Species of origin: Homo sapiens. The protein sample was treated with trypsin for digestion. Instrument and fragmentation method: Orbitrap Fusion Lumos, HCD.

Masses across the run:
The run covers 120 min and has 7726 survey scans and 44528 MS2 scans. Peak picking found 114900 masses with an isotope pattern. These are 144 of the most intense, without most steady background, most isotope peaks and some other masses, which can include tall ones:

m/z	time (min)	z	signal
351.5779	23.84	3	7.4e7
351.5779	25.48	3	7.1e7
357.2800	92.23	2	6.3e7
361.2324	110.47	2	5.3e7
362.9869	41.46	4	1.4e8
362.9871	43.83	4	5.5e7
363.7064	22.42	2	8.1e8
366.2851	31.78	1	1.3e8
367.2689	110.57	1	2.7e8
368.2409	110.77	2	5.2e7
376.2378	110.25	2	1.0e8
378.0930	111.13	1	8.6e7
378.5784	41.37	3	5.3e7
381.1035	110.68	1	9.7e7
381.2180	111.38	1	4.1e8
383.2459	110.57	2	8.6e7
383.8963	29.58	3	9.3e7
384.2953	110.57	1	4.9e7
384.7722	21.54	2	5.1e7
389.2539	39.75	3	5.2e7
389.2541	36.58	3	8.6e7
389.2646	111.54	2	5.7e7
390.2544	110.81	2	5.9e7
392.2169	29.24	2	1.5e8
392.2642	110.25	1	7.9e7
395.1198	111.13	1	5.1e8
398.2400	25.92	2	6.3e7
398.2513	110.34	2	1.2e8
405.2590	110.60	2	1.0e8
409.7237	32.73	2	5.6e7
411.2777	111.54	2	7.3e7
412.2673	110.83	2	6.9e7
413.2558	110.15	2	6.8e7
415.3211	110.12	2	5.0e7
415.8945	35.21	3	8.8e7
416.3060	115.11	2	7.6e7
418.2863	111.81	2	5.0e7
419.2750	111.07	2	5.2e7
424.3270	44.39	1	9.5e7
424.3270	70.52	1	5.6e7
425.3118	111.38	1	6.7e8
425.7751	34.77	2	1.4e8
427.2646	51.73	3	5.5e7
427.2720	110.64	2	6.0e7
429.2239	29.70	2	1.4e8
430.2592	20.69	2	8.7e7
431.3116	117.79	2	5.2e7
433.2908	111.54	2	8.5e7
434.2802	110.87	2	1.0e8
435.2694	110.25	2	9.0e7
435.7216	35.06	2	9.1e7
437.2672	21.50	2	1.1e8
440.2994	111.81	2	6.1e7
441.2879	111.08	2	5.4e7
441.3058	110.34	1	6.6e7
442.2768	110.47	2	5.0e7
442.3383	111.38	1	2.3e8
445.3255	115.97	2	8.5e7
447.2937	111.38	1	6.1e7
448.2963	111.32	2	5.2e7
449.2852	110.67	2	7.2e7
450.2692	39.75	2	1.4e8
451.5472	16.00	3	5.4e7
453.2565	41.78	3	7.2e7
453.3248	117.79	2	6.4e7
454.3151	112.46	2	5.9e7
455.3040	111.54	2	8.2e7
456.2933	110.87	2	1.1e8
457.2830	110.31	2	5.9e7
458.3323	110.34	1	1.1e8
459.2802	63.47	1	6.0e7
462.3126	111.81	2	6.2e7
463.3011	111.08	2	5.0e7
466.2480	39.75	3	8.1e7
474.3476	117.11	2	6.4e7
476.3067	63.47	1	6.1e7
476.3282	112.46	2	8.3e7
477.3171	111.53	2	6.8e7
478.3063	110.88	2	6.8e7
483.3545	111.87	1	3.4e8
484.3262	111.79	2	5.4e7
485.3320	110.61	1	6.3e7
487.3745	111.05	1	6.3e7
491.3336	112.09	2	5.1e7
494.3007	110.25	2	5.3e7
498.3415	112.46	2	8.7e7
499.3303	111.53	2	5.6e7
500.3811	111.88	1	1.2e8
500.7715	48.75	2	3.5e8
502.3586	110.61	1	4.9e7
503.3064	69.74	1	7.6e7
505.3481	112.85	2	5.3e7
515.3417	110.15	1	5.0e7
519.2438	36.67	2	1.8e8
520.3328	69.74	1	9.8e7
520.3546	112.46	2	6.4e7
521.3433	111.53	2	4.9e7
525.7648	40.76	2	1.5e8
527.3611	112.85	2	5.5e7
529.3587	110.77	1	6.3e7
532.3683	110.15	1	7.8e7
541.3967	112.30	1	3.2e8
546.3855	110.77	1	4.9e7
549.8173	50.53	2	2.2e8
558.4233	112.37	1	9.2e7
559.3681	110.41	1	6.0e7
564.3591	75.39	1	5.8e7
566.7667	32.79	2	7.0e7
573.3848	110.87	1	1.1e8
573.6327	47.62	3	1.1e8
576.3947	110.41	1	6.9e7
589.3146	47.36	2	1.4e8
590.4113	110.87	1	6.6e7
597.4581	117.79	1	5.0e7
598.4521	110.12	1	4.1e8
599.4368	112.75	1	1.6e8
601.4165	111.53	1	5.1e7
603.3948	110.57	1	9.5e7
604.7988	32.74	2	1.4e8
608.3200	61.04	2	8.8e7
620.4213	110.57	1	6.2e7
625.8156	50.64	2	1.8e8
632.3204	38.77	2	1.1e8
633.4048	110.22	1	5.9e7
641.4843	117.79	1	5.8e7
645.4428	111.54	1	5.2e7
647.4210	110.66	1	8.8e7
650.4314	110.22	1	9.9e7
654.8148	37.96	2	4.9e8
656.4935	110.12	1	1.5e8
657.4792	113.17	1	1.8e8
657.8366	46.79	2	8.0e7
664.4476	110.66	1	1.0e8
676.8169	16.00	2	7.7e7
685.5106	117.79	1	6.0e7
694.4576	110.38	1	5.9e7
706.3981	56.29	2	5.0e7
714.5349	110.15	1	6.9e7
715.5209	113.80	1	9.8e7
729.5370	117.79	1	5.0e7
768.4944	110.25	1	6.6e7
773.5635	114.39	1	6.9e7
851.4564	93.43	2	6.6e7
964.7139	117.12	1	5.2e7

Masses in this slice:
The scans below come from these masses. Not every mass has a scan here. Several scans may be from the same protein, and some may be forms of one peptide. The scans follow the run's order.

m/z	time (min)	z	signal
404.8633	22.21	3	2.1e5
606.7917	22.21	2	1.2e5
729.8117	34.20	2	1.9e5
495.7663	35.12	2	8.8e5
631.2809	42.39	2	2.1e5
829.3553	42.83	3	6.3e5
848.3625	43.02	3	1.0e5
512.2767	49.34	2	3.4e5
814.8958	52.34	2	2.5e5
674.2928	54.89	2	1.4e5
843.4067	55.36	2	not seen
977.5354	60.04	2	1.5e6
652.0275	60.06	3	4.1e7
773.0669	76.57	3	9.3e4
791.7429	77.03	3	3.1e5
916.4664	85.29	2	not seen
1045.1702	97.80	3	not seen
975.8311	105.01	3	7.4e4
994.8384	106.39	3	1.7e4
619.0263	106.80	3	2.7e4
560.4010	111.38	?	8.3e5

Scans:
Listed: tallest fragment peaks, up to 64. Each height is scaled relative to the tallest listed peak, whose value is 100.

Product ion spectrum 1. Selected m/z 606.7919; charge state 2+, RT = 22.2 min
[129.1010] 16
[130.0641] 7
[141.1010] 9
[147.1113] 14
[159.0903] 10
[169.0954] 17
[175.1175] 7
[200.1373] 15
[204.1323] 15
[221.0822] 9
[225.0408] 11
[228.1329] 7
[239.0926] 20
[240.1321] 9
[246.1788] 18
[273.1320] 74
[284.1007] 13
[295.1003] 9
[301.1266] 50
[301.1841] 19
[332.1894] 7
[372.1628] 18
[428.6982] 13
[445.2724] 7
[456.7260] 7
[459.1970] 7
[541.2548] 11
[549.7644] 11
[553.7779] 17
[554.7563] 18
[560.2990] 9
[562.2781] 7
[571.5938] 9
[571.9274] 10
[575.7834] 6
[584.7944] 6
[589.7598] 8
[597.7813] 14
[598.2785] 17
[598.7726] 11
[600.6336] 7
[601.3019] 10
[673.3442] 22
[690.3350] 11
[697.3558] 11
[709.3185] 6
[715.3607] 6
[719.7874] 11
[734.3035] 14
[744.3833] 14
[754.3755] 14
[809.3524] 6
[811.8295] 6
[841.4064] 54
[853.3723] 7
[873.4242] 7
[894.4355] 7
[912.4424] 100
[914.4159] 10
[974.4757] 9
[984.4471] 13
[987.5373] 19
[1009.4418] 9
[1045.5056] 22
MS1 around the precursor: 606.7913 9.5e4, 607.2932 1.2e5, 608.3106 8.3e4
Labelled peaks: 129.1010 = y_1-18, 147.1113 = y_1, 159.0903 = imm(W), 204.1323 = y_2, 273.1320 = a_2, 284.1007 = b_2-17, 301.1266 = b_2, 332.1894 = y_3, 372.1628 = b_3, 445.2724 = y_4, 456.7260 = y_9^2+, 459.1970 = b_4, 541.2548 = y_10-17^2+, 549.7644 = y_10^2+, 560.2990 = y_5, 597.7813 = prec-18^2+, 598.2785 = prec-18^2+ isotope, 697.3558 = y_6, 754.3755 = y_7, 841.4064 = y_8, 894.4355 = y_9-18, 912.4424 = y_9, 1009.4418 = b_9
Suggested sequence: NWASGHDLQGK
Estimated probability: 99%

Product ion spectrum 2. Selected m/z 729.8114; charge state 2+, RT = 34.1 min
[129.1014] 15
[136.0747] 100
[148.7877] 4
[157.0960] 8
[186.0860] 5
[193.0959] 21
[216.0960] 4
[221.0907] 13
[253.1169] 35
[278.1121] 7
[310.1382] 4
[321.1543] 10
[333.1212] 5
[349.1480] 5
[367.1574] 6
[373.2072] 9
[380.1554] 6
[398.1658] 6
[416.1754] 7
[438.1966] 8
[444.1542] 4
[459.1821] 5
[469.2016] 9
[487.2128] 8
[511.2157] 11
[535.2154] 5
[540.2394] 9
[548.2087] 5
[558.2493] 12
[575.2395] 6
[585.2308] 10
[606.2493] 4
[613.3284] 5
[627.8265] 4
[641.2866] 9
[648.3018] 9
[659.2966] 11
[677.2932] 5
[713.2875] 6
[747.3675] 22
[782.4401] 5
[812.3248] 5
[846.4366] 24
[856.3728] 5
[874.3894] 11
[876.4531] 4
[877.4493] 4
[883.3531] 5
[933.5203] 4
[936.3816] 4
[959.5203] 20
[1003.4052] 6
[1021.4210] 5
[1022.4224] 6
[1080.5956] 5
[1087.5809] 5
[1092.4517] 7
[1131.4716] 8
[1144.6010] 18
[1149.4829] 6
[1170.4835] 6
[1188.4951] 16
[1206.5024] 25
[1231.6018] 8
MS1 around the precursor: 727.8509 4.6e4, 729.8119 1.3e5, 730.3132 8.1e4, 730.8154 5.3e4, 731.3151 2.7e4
Labelled peaks: 129.1014 = a_2, 136.0747 = imm(Y), 157.0960 = b_2, 186.0860 = int AGG, 193.0959 = int GY-28, 216.0960 = int SQ, 221.0907 = int GY, 253.1169 = y_2, 278.1121 = int GGY, 310.1382 = y_3, 333.1212 = int M[Oxidation]AGG, 349.1480 = y_4-18, 367.1574 = y_4, 398.1658 = b_5-18, 416.1754 = b_5, 438.1966 = y_5, 469.2016 = b_6-18, 487.2128 = b_6, 540.2394 = b_7-18, 558.2493 = b_7, 585.2308 = y_6, 641.2866 = b_8-18, 659.2966 = b_8, 713.2875 = y_7, 856.3728 = b_10-18, 874.3894 = b_10, 883.3531 = y_9-18, 1003.4052 = b_11-18, 1021.4210 = b_11, 1022.4224 = b_11 isotope, 1092.4517 = b_12, 1131.4716 = b_13-18, 1149.4829 = b_13, 1188.4951 = b_14-18, 1206.5024 = b_14
Suggested sequence: GVGSN[Deamidated]AATSQM[Oxidation]AGGYA
Estimated probability: 95%

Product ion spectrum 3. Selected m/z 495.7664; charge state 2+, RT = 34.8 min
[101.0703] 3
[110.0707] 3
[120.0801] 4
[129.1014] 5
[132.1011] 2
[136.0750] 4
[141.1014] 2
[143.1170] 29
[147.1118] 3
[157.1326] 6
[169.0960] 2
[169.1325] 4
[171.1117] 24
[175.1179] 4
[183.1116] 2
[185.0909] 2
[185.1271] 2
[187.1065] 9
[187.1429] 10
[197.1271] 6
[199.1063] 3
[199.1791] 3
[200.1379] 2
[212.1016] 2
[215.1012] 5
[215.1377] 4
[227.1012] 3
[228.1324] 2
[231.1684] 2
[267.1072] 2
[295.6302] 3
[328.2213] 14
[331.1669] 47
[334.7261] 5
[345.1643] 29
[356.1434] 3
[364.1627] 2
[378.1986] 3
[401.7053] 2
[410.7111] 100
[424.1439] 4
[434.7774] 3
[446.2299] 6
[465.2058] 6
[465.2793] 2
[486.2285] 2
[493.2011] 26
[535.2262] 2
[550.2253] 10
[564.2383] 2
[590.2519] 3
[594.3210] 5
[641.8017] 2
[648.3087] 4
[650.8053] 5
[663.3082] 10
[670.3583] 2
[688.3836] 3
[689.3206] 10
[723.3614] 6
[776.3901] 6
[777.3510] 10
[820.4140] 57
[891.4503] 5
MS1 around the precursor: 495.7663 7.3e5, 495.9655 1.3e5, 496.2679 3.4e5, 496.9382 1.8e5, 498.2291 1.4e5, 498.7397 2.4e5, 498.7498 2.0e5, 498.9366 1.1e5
Labelled peaks: 110.0707 = imm(H), 132.1011 = y_1, 141.1014 = int AP-28, 143.1170 = a_2, 169.0960 = int AP, 169.1325 = int PV-28, 171.1117 = b_2, 197.1271 = int PV, 199.1063 = int PE-28, 227.1012 = int PE, 231.1684 = y_2, 267.1072 = int EH, 328.2213 = y_3, 356.1434 = int PEE, 401.7053 = y_7-18^2+, 410.7111 = y_7^2+, 446.2299 = y_8^2+, 465.2793 = y_4, 493.2011 = int PEEH, 590.2519 = int PEEHP, 594.3210 = y_5, 663.3082 = b_6, 689.3206 = int PEEHPV, 723.3614 = y_6, 820.4140 = y_7, 891.4503 = y_8
Suggested sequence: VAPEEHPVL
Estimated probability: 99%

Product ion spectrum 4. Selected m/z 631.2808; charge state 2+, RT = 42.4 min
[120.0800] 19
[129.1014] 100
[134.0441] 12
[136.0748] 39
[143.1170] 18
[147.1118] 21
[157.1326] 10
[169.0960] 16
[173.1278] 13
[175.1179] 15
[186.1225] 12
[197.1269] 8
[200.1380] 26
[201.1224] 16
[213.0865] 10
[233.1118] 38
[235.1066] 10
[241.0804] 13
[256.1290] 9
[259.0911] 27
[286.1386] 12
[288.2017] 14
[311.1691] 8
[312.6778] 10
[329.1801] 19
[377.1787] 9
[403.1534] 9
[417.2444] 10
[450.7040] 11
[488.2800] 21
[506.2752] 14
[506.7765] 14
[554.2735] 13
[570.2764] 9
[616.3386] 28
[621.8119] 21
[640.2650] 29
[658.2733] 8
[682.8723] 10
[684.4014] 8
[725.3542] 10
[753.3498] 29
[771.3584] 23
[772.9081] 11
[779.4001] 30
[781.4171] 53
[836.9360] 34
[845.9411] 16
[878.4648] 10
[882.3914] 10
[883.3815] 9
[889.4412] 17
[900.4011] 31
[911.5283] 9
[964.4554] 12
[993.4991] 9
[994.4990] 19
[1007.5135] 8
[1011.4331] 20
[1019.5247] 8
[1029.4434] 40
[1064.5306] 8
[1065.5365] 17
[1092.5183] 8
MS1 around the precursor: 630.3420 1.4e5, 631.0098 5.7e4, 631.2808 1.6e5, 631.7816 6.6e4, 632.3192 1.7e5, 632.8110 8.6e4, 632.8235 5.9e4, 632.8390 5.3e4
Labelled peaks: -
Suggested sequence: none found

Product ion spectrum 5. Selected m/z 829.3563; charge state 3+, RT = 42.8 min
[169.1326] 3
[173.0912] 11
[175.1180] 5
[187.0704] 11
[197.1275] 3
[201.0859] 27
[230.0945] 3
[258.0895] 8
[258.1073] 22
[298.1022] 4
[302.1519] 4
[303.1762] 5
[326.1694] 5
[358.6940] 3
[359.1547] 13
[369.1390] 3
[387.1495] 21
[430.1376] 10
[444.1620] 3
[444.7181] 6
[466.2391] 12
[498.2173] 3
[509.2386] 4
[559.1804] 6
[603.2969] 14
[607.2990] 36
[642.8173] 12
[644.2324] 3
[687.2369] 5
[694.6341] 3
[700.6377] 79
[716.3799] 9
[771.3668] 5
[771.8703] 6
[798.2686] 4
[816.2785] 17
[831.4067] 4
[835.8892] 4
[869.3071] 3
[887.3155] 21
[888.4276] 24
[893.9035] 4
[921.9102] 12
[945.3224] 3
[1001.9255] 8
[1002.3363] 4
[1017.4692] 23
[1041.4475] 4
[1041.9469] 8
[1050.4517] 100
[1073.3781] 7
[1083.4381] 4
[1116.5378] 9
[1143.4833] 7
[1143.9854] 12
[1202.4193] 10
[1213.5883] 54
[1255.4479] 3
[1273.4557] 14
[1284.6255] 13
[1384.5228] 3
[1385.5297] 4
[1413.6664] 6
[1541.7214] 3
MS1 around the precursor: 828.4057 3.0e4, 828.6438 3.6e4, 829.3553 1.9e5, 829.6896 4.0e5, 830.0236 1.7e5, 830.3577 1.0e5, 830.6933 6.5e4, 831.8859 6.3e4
Labelled peaks: 169.1326 = int PV-28, 173.0912 = a_2, 175.1180 = y_1, 187.0704 = int EG, 197.1275 = int PV, 201.0859 = b_2, 230.0945 = int PC[Carbamidomethyl]-28, 258.0895 = int PC[Carbamidomethyl], 258.1073 = b_3, 302.1519 = y_4^2+, 303.1762 = y_2, 326.1694 = int PVE, 358.6940 = y_5^2+, 359.1547 = a_4, 369.1390 = b_4-18, 387.1495 = b_4, 430.1376 = int PC[Carbamidomethyl]GD, 444.7181 = y_7^2+, 466.2391 = y_3, 498.2173 = int PVEGD, 509.2386 = y_8^2+, 559.1804 = int PC[Carbamidomethyl]GDE, 603.2969 = y_4, 607.2990 = y_10^2+, 642.8173 = y_11^2+, 644.2324 = b_6, 716.3799 = y_5, 771.3668 = y_14^2+, 771.8703 = y_14^2+ isotope, 798.2686 = b_8-18, 816.2785 = b_8, 831.4067 = y_6, 835.8892 = y_15^2+, 888.4276 = y_7, 921.9102 = y_17^2+, 945.3224 = b_9, 1001.9255 = y_18^2+, 1002.3363 = b_10, 1017.4692 = y_8, 1041.4475 = y_19-18^2+, 1041.9469 = y_19-17^2+, 1050.4517 = y_19^2+, 1073.3781 = b_11, 1083.4381 = b_21-18^2+, 1116.5378 = y_9, 1143.4833 = y_21^2+, 1143.9854 = y_21^2+ isotope, 1202.4193 = b_12, 1213.5883 = y_10, 1255.4479 = b_13-18, 1273.4557 = b_13, 1284.6255 = y_11, 1413.6664 = y_12, 1541.7214 = y_14
Suggested sequence: AEGEPC[Carbamidomethyl]GDEGAEAPVEGDIHYQR
Estimated probability: 99%

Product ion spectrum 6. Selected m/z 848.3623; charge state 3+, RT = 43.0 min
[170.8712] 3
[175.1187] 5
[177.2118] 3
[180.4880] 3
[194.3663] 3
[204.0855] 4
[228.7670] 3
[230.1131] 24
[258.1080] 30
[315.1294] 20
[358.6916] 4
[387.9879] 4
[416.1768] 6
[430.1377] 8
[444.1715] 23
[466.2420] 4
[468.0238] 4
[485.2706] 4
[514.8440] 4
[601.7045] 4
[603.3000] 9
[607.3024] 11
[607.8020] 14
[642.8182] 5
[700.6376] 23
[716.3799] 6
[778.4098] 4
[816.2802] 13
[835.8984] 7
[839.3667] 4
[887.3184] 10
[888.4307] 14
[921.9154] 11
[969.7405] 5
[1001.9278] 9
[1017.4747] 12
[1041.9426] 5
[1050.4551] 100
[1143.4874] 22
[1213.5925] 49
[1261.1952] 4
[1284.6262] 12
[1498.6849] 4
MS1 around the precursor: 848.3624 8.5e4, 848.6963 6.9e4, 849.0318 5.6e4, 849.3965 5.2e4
Relative to scan 5, this peptide measures about 57.02 Da heavier. The peaks in common include scan 5's y_10^2+, y_11, y_11^2+, y_15^2+, y_17^2+, y_18^2+, y_19^2+ and y_21^2+. Moved by the same mass: that scan's b_2 to 258.1080, b_3 to 315.1294, b_4 to 444.1715.
Labelled peaks: 175.1187 = y_1, 230.1131 = a_2, 258.1080 = b_2, 315.1294 = b_3, 358.6916 = y_5^2+, 416.1768 = a_4, 430.1377 = int PC[Carbamidomethyl]GD, 444.1715 = b_4, 466.2420 = y_3, 603.3000 = y_4, 607.3024 = y_10^2+, 607.8020 = y_10^2+ isotope, 642.8182 = y_11^2+, 716.3799 = y_5, 835.8984 = y_15^2+, 888.4307 = y_7, 921.9154 = y_17^2+, 1001.9278 = y_18^2+, 1017.4747 = y_8, 1041.9426 = y_19-17^2+, 1050.4551 = y_19^2+, 1143.4874 = y_21^2+, 1213.5925 = y_10, 1284.6262 = y_11
Suggested sequence: [Carbamidomethyl]-AEGEPC[Carbamidomethyl]GDEGAEAPVEGDIHYQR
Estimated probability: 65%
Close rivals: AE[Carbamidomethyl]GEPC[Carbamidomethyl]GDEGAEAPVEGDIHYQR (5%); something else (30%)
Same sequence; the site is what is uncertain.

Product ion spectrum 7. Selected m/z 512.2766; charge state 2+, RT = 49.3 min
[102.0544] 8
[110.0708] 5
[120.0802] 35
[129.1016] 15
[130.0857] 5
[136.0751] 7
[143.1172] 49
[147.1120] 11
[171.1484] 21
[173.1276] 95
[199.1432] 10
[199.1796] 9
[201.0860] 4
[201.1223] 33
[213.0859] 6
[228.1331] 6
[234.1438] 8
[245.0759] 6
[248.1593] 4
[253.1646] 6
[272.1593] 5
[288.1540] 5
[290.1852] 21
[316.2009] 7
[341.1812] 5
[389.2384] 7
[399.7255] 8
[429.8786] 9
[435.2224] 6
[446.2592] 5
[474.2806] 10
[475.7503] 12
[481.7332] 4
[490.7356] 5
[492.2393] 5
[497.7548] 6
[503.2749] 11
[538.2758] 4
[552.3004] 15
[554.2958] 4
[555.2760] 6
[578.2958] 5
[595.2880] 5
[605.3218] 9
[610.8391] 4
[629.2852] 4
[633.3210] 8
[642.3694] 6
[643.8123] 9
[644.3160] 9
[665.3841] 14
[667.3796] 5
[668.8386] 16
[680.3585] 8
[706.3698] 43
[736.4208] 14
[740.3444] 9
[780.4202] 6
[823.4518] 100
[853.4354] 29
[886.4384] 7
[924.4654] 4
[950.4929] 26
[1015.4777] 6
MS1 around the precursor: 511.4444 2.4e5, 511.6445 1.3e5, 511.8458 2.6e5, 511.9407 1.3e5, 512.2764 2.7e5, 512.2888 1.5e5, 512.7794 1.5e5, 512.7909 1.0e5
Labelled peaks: 102.0544 = imm(E), 120.0802 = imm(F), 143.1172 = a_1, 290.1852 = a_2, 492.2393 = y_4, 503.2749 = prec-18^2+, 605.3218 = y_5, 706.3698 = y_6, 853.4354 = y_7
Suggested sequence: [Carbamidomethyl]-IFTIESTR
Estimated probability: 65%
Close rivals: something else (35%)

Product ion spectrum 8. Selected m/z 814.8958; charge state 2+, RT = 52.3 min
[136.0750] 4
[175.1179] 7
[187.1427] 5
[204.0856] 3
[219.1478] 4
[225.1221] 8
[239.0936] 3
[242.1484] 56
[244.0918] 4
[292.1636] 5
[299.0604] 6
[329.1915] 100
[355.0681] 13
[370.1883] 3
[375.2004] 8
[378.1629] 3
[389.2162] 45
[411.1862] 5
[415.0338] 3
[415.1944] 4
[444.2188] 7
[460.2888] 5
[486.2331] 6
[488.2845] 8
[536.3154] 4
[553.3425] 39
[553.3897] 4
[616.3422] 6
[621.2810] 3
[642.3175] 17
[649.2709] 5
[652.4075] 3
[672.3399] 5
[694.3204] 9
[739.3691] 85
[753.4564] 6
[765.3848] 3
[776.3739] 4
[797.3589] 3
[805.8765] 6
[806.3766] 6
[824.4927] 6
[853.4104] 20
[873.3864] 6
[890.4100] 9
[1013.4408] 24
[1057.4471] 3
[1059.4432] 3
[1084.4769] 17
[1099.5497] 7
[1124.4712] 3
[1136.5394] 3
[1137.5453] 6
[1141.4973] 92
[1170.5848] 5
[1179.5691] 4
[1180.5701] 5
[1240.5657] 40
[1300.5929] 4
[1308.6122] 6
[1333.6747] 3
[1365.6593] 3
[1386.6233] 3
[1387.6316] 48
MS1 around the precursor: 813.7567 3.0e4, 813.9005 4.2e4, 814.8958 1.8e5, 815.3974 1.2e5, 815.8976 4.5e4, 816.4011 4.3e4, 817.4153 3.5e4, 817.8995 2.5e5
Labelled peaks: 175.1179 = y_1, 225.1221 = b_2-17, 242.1484 = b_2, 329.1915 = y_3, 370.1883 = y_7^2+, 375.2004 = int QFV, 389.2162 = b_3, 411.1862 = int PPTD, 444.2188 = y_4, 460.2888 = a_4, 488.2845 = b_4, 616.3422 = b_6, 642.3175 = y_6, 694.3204 = y_13^2+, 739.3691 = y_7, 776.3739 = b_7, 806.3766 = prec-17^2+, 853.4104 = y_8, 873.3864 = b_8-17, 890.4100 = b_8, 1013.4408 = y_9, 1084.4769 = y_10, 1124.4712 = y_11-17, 1141.4973 = y_11, 1240.5657 = y_12, 1300.5929 = b_12, 1387.6316 = y_13
Suggested sequence: IQFVGAC[Carbamidomethyl]NPPTDPGR
Estimated probability: 99%

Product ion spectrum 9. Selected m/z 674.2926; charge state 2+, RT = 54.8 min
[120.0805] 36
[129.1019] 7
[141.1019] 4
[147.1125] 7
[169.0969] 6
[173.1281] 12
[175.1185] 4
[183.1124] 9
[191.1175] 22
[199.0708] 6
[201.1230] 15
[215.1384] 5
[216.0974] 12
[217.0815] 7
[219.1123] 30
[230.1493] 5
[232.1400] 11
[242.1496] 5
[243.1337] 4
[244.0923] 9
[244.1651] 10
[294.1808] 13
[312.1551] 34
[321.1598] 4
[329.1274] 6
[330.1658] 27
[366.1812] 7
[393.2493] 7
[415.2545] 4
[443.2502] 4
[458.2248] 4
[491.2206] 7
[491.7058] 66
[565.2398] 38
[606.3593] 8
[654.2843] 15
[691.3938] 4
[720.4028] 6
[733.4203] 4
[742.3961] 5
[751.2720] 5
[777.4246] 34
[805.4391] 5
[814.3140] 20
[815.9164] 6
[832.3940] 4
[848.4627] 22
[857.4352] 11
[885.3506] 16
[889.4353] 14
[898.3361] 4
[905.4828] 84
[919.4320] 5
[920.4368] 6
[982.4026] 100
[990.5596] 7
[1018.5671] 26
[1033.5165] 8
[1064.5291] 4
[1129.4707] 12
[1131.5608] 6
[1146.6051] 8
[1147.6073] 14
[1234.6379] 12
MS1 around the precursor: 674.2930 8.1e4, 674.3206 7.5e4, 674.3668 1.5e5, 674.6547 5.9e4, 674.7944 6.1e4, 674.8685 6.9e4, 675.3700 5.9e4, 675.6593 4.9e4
Labelled peaks: 120.0805 = imm(F), 141.1019 = int PA-28, 169.0969 = int PA, 175.1185 = y_1, 191.1175 = a_2, 219.1123 = b_2, 232.1400 = y_2, 329.1274 = int PAC[Carbamidomethyl], 366.1812 = b_3, 491.2206 = y_5, 491.7058 = y_9^2+, 565.2398 = y_10^2+, 654.2843 = y_6, 814.3140 = y_7, 885.3506 = y_8, 982.4026 = y_9, 1129.4707 = y_10
Suggested sequence: AFFPAC[Carbamidomethyl]YSGDGR
Estimated probability: 99%
Likely interfering peptide: ISELGAGNGGVVFK, charge 2, m/z 674.37; its peaks: 147.1125 = y_1, 201.1230 = b_2, 294.1808 = y_2, 330.1658 = b_3, 393.2493 = y_3, 443.2502 = b_4, 606.3593 = y_6, 720.4028 = y_7, 777.4246 = y_8, 848.4627 = y_9, 905.4828 = y_10, 1018.5671 = y_11, 1147.6073 = y_12, 1234.6379 = y_13

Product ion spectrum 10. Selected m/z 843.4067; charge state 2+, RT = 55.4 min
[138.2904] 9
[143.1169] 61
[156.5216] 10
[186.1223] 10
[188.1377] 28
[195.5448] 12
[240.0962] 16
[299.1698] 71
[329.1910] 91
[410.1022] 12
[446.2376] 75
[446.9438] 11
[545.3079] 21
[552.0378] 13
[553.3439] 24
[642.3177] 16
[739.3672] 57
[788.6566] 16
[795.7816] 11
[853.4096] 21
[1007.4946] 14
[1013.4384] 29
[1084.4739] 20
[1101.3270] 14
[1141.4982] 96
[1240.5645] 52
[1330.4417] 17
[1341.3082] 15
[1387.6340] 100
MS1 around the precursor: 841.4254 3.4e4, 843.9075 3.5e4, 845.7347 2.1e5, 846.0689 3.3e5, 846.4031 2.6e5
Against scan 8, this peptide measures about 57.02 Da heavier. The peaks in common include scan 8's y_6, y_7, y_8, y_9, y_10, y_11, y_12 and y_13. Shifted by that mass: that scan's b_2 to 299.1698, b_3 to 446.2376, b_4 to 545.3079.
Labelled peaks: 143.1169 = a_1, 299.1698 = b_2, 329.1910 = y_3, 446.2376 = b_3, 545.3079 = b_4, 642.3177 = y_6, 739.3672 = y_7, 853.4096 = y_8, 1013.4384 = y_9, 1084.4739 = y_10, 1141.4982 = y_11, 1240.5645 = y_12, 1387.6340 = y_13
Suggested sequence: [Carbamidomethyl]-IQFVGAC[Carbamidomethyl]NPPTDPGR
Estimated probability: 70%
Close rivals: something else (30%)

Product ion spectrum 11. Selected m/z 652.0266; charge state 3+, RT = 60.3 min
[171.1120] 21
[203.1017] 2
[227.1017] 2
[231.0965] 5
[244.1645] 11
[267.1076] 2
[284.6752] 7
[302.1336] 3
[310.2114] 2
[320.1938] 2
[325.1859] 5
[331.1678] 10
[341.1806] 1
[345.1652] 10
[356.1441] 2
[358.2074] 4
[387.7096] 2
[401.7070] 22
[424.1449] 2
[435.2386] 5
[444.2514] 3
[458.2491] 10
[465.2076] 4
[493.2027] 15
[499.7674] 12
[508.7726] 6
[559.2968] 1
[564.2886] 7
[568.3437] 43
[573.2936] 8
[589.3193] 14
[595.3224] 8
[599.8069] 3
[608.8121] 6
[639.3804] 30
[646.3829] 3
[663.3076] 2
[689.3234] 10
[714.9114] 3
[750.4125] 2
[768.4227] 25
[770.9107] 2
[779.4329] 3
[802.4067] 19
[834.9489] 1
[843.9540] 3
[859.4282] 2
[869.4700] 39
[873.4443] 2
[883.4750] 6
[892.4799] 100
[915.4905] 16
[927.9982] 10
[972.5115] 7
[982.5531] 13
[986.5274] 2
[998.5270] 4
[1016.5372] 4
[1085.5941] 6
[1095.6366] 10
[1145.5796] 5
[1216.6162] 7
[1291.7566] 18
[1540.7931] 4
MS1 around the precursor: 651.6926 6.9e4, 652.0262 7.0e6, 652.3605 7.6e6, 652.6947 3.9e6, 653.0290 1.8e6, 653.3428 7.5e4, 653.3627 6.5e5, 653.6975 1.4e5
Relative to scan 3, the neutral mass is about 963.54 Da heavier. Shared peaks include that scan's b_2 and b_6. Moved by the same mass, divided by the ion's charge: scan 3's y_1 to 1095.6366 (y_10 here), y_3 to 1291.7566 (y_12 here), y_7^2+ to 892.4799 (y_16^2+ here), y_8^2+ to 927.9982 (y_17^2+ here).
Labelled peaks: 171.1120 = b_2, 203.1017 = int TE-28, 227.1017 = int PE, 231.0965 = int TE, 244.1645 = y_2, 267.1076 = int EH, 284.6752 = y_5^2+, 302.1336 = int TEA, 310.2114 = int PVL, 320.1938 = y_6^2+, 325.1859 = int PLN, 341.1806 = y_3-17, 356.1441 = int PEE, 358.2074 = y_3, 435.2386 = y_8^2+, 493.2027 = int PEEH, 568.3437 = y_5, 595.3224 = y_16^3+, 639.3804 = y_6, 646.3829 = y_12^2+, 663.3076 = b_6, 689.3234 = int PEEHPV, 714.9114 = y_13^2+, 750.4125 = y_7-18, 768.4227 = y_7, 779.4329 = y_14^2+, 834.9489 = y_15-18^2+, 843.9540 = y_15^2+, 859.4282 = b_8, 869.4700 = y_8, 883.4750 = y_16-18^2+, 892.4799 = y_16^2+, 927.9982 = y_17^2+, 972.5115 = b_9, 982.5531 = y_9, 1085.5941 = b_10, 1095.6366 = y_10, 1291.7566 = y_12
Suggested sequence: VAPEEHPVLLTEAPLNPK
Estimated probability: 99%

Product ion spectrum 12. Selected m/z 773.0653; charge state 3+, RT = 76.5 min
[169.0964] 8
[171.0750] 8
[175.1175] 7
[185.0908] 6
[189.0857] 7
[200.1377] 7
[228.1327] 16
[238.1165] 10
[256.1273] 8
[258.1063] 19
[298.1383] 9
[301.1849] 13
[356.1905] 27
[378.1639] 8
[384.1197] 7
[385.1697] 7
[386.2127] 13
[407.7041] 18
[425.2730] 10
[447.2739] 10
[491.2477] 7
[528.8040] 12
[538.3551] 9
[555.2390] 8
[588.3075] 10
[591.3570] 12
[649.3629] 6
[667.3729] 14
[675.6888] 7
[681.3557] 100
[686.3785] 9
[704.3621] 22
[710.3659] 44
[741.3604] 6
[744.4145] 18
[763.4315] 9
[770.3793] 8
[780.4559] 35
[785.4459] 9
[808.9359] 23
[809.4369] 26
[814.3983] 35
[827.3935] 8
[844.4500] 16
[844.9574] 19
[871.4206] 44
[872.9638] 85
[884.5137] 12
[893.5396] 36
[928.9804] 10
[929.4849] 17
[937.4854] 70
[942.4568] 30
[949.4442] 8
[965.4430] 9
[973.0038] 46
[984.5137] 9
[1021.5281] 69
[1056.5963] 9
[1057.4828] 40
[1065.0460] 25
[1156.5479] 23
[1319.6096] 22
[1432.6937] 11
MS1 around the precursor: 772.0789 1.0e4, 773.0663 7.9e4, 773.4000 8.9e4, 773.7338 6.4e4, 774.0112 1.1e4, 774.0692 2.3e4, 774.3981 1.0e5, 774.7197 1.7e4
Labelled peaks: 171.0750 = b_2-18, 175.1175 = y_1, 189.0857 = b_2, 238.1165 = int SPA-18, 256.1273 = int SPA, 258.1063 = b_3-18, 298.1383 = int PAQ[Deamidated], 385.1697 = int SPAQ[Deamidated], 555.2390 = b_6-18, 591.3570 = y_5, 681.3557 = y_20^3+, 710.3659 = y_21^3+, 744.4145 = y_14^2+, 808.9359 = y_15^2+, 809.4369 = y_15^2+ isotope, 844.4500 = y_16^2+, 844.9574 = y_16^2+ isotope, 872.9638 = y_17^2+, 928.9804 = y_18-17^2+, 929.4849 = y_18-17^2+ isotope, 937.4854 = y_18^2+, 973.0038 = y_19^2+, 1021.5281 = y_20^2+, 1065.0460 = y_21^2+
Suggested sequence: TSSPAQ[Deamidated]GAEASVSALRPDLGFVR
Estimated probability: 90%

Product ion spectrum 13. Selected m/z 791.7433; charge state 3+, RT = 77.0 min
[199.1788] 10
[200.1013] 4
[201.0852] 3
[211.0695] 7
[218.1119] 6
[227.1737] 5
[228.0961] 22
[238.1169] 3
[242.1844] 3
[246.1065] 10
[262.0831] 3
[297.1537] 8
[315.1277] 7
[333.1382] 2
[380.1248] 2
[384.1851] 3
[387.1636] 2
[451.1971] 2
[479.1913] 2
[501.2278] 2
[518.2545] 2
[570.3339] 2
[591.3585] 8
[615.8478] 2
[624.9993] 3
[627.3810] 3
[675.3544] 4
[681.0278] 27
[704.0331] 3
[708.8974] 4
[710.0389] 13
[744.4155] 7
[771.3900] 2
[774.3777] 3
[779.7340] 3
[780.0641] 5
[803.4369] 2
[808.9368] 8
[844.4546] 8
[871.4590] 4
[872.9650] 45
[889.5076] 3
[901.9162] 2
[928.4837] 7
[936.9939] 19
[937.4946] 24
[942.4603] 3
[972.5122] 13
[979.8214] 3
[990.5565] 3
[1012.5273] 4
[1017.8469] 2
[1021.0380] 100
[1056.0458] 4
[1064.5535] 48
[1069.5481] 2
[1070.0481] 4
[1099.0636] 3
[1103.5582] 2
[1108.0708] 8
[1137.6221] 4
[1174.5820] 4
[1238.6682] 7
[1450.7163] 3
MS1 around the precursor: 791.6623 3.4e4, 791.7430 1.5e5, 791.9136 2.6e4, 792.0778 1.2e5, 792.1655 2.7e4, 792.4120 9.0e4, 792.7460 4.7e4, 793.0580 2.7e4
Relative to scan 12, this peptide measures about 56.03 Da heavier. Recurring here: scan 12's y_5, y_14^2+, y_15^2+, y_16^2+ and y_17^2+.
Labelled peaks: 200.1013 = int AQ, 201.0852 = int AE, 218.1119 = a_2, 228.0961 = b_2-18, 246.1065 = b_2, 297.1537 = int PAQ, 315.1277 = b_3-18, 333.1382 = b_3, 384.1851 = int SPAQ, 501.2278 = b_5, 591.3585 = y_5, 615.8478 = y_11^2+, 681.0278 = y_20^3+, 708.8974 = y_13^2+, 710.0389 = y_21^3+, 744.4155 = y_14^2+, 803.4369 = y_7, 808.9368 = y_15^2+, 844.4546 = y_16^2+, 872.9650 = y_17^2+, 928.4837 = y_18-17^2+, 936.9939 = y_18^2+, 937.4946 = y_18^2+ isotope, 972.5122 = y_19^2+, 1012.5273 = y_20-17^2+, 1021.0380 = y_20^2+, 1056.0458 = y_21-17^2+, 1064.5535 = y_21^2+, 1099.0636 = y_22-18^2+, 1108.0708 = y_22^2+
Suggested sequence: [Carbamidomethyl]-TSSPAQGAEASVSALRPDLGFVR
Estimated probability: 85%
Close rivals: something else (15%)

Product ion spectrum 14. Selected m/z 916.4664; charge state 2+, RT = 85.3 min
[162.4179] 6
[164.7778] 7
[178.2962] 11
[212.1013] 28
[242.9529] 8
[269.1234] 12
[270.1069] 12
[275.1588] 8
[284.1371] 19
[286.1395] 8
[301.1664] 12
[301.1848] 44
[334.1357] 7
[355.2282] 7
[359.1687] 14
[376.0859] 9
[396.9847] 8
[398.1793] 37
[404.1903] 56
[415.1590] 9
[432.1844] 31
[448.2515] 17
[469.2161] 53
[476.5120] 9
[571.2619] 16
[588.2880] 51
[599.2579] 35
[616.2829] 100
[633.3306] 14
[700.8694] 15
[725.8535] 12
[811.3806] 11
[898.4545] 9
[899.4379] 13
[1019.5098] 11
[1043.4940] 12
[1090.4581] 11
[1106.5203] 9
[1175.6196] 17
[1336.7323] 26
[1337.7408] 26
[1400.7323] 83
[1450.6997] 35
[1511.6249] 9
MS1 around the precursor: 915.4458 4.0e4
Labelled peaks: 212.1013 = b_2, 269.1234 = b_3, 404.1903 = a_4, 432.1844 = b_4, 700.8694 = y_13^2+, 1175.6196 = y_11, 1336.7323 = y_13-64, 1337.7408 = y_13-64 isotope, 1400.7323 = y_13
Suggested sequence: [Carbamidomethyl]-GPGYPQAEALLAEAM[Oxidation]LK
Estimated probability: 35%
Close rivals: something else (65%)

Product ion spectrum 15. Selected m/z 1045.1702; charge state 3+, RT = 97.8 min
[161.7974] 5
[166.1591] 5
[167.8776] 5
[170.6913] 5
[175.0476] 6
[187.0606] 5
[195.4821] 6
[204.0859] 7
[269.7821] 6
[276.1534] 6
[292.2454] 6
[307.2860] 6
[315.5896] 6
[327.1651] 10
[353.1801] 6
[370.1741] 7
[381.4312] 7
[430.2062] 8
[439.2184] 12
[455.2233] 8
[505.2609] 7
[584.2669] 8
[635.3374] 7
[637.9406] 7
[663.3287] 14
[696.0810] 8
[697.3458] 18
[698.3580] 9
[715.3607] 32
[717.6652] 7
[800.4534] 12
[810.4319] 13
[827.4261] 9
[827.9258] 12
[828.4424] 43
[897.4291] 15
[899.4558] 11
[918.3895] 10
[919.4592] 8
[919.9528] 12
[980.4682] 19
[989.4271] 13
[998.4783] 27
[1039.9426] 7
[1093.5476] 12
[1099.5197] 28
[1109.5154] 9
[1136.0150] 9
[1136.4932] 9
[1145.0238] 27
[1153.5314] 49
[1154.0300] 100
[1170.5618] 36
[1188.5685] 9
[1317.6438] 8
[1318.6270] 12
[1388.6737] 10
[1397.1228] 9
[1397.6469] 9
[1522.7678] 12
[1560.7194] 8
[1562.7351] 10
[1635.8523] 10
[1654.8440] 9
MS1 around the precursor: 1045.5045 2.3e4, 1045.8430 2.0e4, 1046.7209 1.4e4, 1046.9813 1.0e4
Labelled peaks: 276.1534 = y_2, 430.2062 = int PGFQ, 505.2609 = y_5, 584.2669 = b_7-18, 663.3287 = y_7, 697.3458 = b_8-18, 715.3607 = b_8, 800.4534 = a_9, 810.4319 = b_9-18, 828.4424 = b_9, 897.4291 = y_9, 980.4682 = y_10-18, 998.4783 = y_10, 1099.5197 = y_11, 1145.0238 = y_23-17^2+, 1153.5314 = y_23^2+, 1154.0300 = y_23^2+ isotope, 1170.5618 = y_12, 1388.6737 = y_14, 1560.7194 = y_16
Suggested sequence: LGGSAESLIPGFQSTQGDAFATTSFSAGTAEK
Estimated probability: 90%

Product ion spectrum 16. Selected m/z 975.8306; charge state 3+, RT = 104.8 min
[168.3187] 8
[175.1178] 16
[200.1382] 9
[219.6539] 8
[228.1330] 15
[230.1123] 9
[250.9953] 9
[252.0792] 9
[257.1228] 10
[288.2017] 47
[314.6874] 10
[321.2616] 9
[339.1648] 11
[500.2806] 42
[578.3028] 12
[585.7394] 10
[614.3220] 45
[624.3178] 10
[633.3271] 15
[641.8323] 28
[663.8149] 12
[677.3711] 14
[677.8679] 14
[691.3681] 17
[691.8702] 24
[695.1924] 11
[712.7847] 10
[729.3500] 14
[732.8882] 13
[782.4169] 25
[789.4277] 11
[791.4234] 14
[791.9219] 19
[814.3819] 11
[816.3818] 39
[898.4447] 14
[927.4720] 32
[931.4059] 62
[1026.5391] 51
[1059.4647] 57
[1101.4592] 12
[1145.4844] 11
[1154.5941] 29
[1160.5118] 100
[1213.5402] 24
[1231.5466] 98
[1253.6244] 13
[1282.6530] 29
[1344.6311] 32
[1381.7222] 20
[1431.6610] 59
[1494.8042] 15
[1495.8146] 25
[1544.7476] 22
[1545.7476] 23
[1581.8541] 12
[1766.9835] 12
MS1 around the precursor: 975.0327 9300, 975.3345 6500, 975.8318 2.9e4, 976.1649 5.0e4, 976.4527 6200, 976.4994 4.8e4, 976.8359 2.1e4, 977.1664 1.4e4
Labelled peaks: 175.1178 = y_1, 200.1382 = int VQ-28, 228.1330 = int VQ, 230.1123 = int TQ, 257.1228 = int QQ, 288.2017 = y_2, 500.2806 = y_4, 614.3220 = y_5, 641.8323 = b_11^2+, 663.8149 = y_12-18^2+, 691.3681 = b_12^2+, 691.8702 = b_12^2+ isotope, 729.3500 = y_6, 782.4169 = b_14-18^2+, 791.4234 = b_14^2+, 791.9219 = b_14^2+ isotope, 814.3819 = b_7, 816.3818 = y_7, 927.4720 = b_8, 931.4059 = y_8, 1026.5391 = b_9, 1059.4647 = y_9, 1154.5941 = b_10, 1160.5118 = y_10, 1213.5402 = y_11-18, 1231.5466 = y_11, 1282.6530 = b_11, 1344.6311 = y_12, 1381.7222 = b_12, 1431.6610 = y_13, 1494.8042 = b_13, 1495.8146 = b_13 isotope, 1544.7476 = y_14, 1545.7476 = y_14 isotope
Suggested sequence: KPTETQELVQQVLSLATQDSDNPDLR
Estimated probability: 99%

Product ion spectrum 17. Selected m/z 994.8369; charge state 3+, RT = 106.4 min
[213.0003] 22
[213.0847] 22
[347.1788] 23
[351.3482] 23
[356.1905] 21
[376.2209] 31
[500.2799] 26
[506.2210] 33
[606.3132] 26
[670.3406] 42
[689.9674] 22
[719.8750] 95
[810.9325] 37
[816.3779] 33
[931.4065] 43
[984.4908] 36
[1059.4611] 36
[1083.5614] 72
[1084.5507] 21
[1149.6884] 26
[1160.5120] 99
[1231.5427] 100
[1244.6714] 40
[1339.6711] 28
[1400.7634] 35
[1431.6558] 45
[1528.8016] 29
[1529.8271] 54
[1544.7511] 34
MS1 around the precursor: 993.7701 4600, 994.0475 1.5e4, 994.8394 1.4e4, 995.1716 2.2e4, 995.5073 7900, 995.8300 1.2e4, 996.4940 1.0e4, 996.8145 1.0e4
Labelled peaks: -
Suggested sequence: unassigned

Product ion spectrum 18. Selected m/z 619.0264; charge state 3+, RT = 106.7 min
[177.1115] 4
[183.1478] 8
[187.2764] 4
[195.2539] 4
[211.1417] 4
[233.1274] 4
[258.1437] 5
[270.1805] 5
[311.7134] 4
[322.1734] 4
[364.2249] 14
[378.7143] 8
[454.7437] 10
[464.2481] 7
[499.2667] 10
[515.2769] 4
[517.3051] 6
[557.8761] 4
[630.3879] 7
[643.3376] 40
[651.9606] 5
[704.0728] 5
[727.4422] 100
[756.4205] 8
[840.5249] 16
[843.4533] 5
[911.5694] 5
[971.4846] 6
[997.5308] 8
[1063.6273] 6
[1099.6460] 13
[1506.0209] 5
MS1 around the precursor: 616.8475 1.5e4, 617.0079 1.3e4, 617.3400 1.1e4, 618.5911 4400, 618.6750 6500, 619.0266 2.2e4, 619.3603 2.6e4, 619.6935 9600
Labelled peaks: 183.1478 = int LP-28, 211.1417 = int LP, 258.1437 = b_2, 364.2249 = y_6^2+, 517.3051 = y_4, 630.3879 = y_5, 643.3376 = b_6, 727.4422 = y_6, 756.4205 = b_7, 840.5249 = y_7, 843.4533 = b_8, 911.5694 = y_8, 997.5308 = b_10-18, 1099.6460 = y_10
Suggested sequence: [Carbamidomethyl]-LSLSNAISTALPLTQLR
Estimated probability: 65%
Close rivals: something else (35%)

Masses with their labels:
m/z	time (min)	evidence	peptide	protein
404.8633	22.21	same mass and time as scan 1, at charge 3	NWASGHDLQGK	NDUFA7
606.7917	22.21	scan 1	NWASGHDLQGK	NDUFA7
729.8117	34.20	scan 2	GVGSN[Deamidated]AATSQM[Oxidation]AGGYA	PLLP
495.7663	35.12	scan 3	VAPEEHPVL	ACTG1 (or a close relative)
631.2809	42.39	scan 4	not assigned	-
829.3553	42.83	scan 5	AEGEPC[Carbamidomethyl]GDEGAEAPVEGDIHYQR	SLC32A1
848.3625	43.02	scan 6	[Carbamidomethyl]-AEGEPC[Carbamidomethyl]GDEGAEAPVEGDIHYQR (uncertain)	SLC32A1, if the peptide is right
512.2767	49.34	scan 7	[Carbamidomethyl]-IFTIESTR (uncertain)	DYNC1H1, if the peptide is right
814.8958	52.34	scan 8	IQFVGAC[Carbamidomethyl]NPPTDPGR	DYNC1H1
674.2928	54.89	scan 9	AFFPAC[Carbamidomethyl]YSGDGR	SLC32A1
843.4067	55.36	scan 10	[Carbamidomethyl]-IQFVGAC[Carbamidomethyl]NPPTDPGR (uncertain)	DYNC1H1, if the peptide is right
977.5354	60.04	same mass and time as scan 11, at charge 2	VAPEEHPVLLTEAPLNPK	ACTG1 (or a close relative)
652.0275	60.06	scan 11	VAPEEHPVLLTEAPLNPK	ACTG1 (or a close relative)
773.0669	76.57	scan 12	TSSPAQ[Deamidated]GAEASVSALRPDLGFVR	PLLP
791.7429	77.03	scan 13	[Carbamidomethyl]-TSSPAQGAEASVSALRPDLGFVR	PLLP
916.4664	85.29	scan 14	[Carbamidomethyl]-GPGYPQAEALLAEAM[Oxidation]LK (only a guess)	SH3GL2, if the peptide is right
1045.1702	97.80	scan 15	LGGSAESLIPGFQSTQGDAFATTSFSAGTAEK	AAK1
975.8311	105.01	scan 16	KPTETQELVQQVLSLATQDSDNPDLR	AP1B1
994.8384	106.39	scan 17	not assigned	-
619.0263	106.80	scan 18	[Carbamidomethyl]-LSLSNAISTALPLTQLR (uncertain)	DYNC1H1, if the peptide is right
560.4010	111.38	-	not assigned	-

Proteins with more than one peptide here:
- Scans 2, 12 and 13: 2 peptides of Plasmolipin (PLLP, Q9Y342). These scans cover residues 12-34 and 167-182 of its 182 residues.
- Scans 3 and 11: 2 peptides of Actin, cytoplasmic 2 (ACTG1, P63261). These scans cover residues 96-113 of its 375 residues. Each could also come from a close relative.
- Scans 5 and 9: 2 peptides of Vesicular inhibitory amino acid transporter (SLC32A1, Q9H598). These scans cover residues 65-87 and 416-427 of its 525 residues. Scan 6 may belong here too.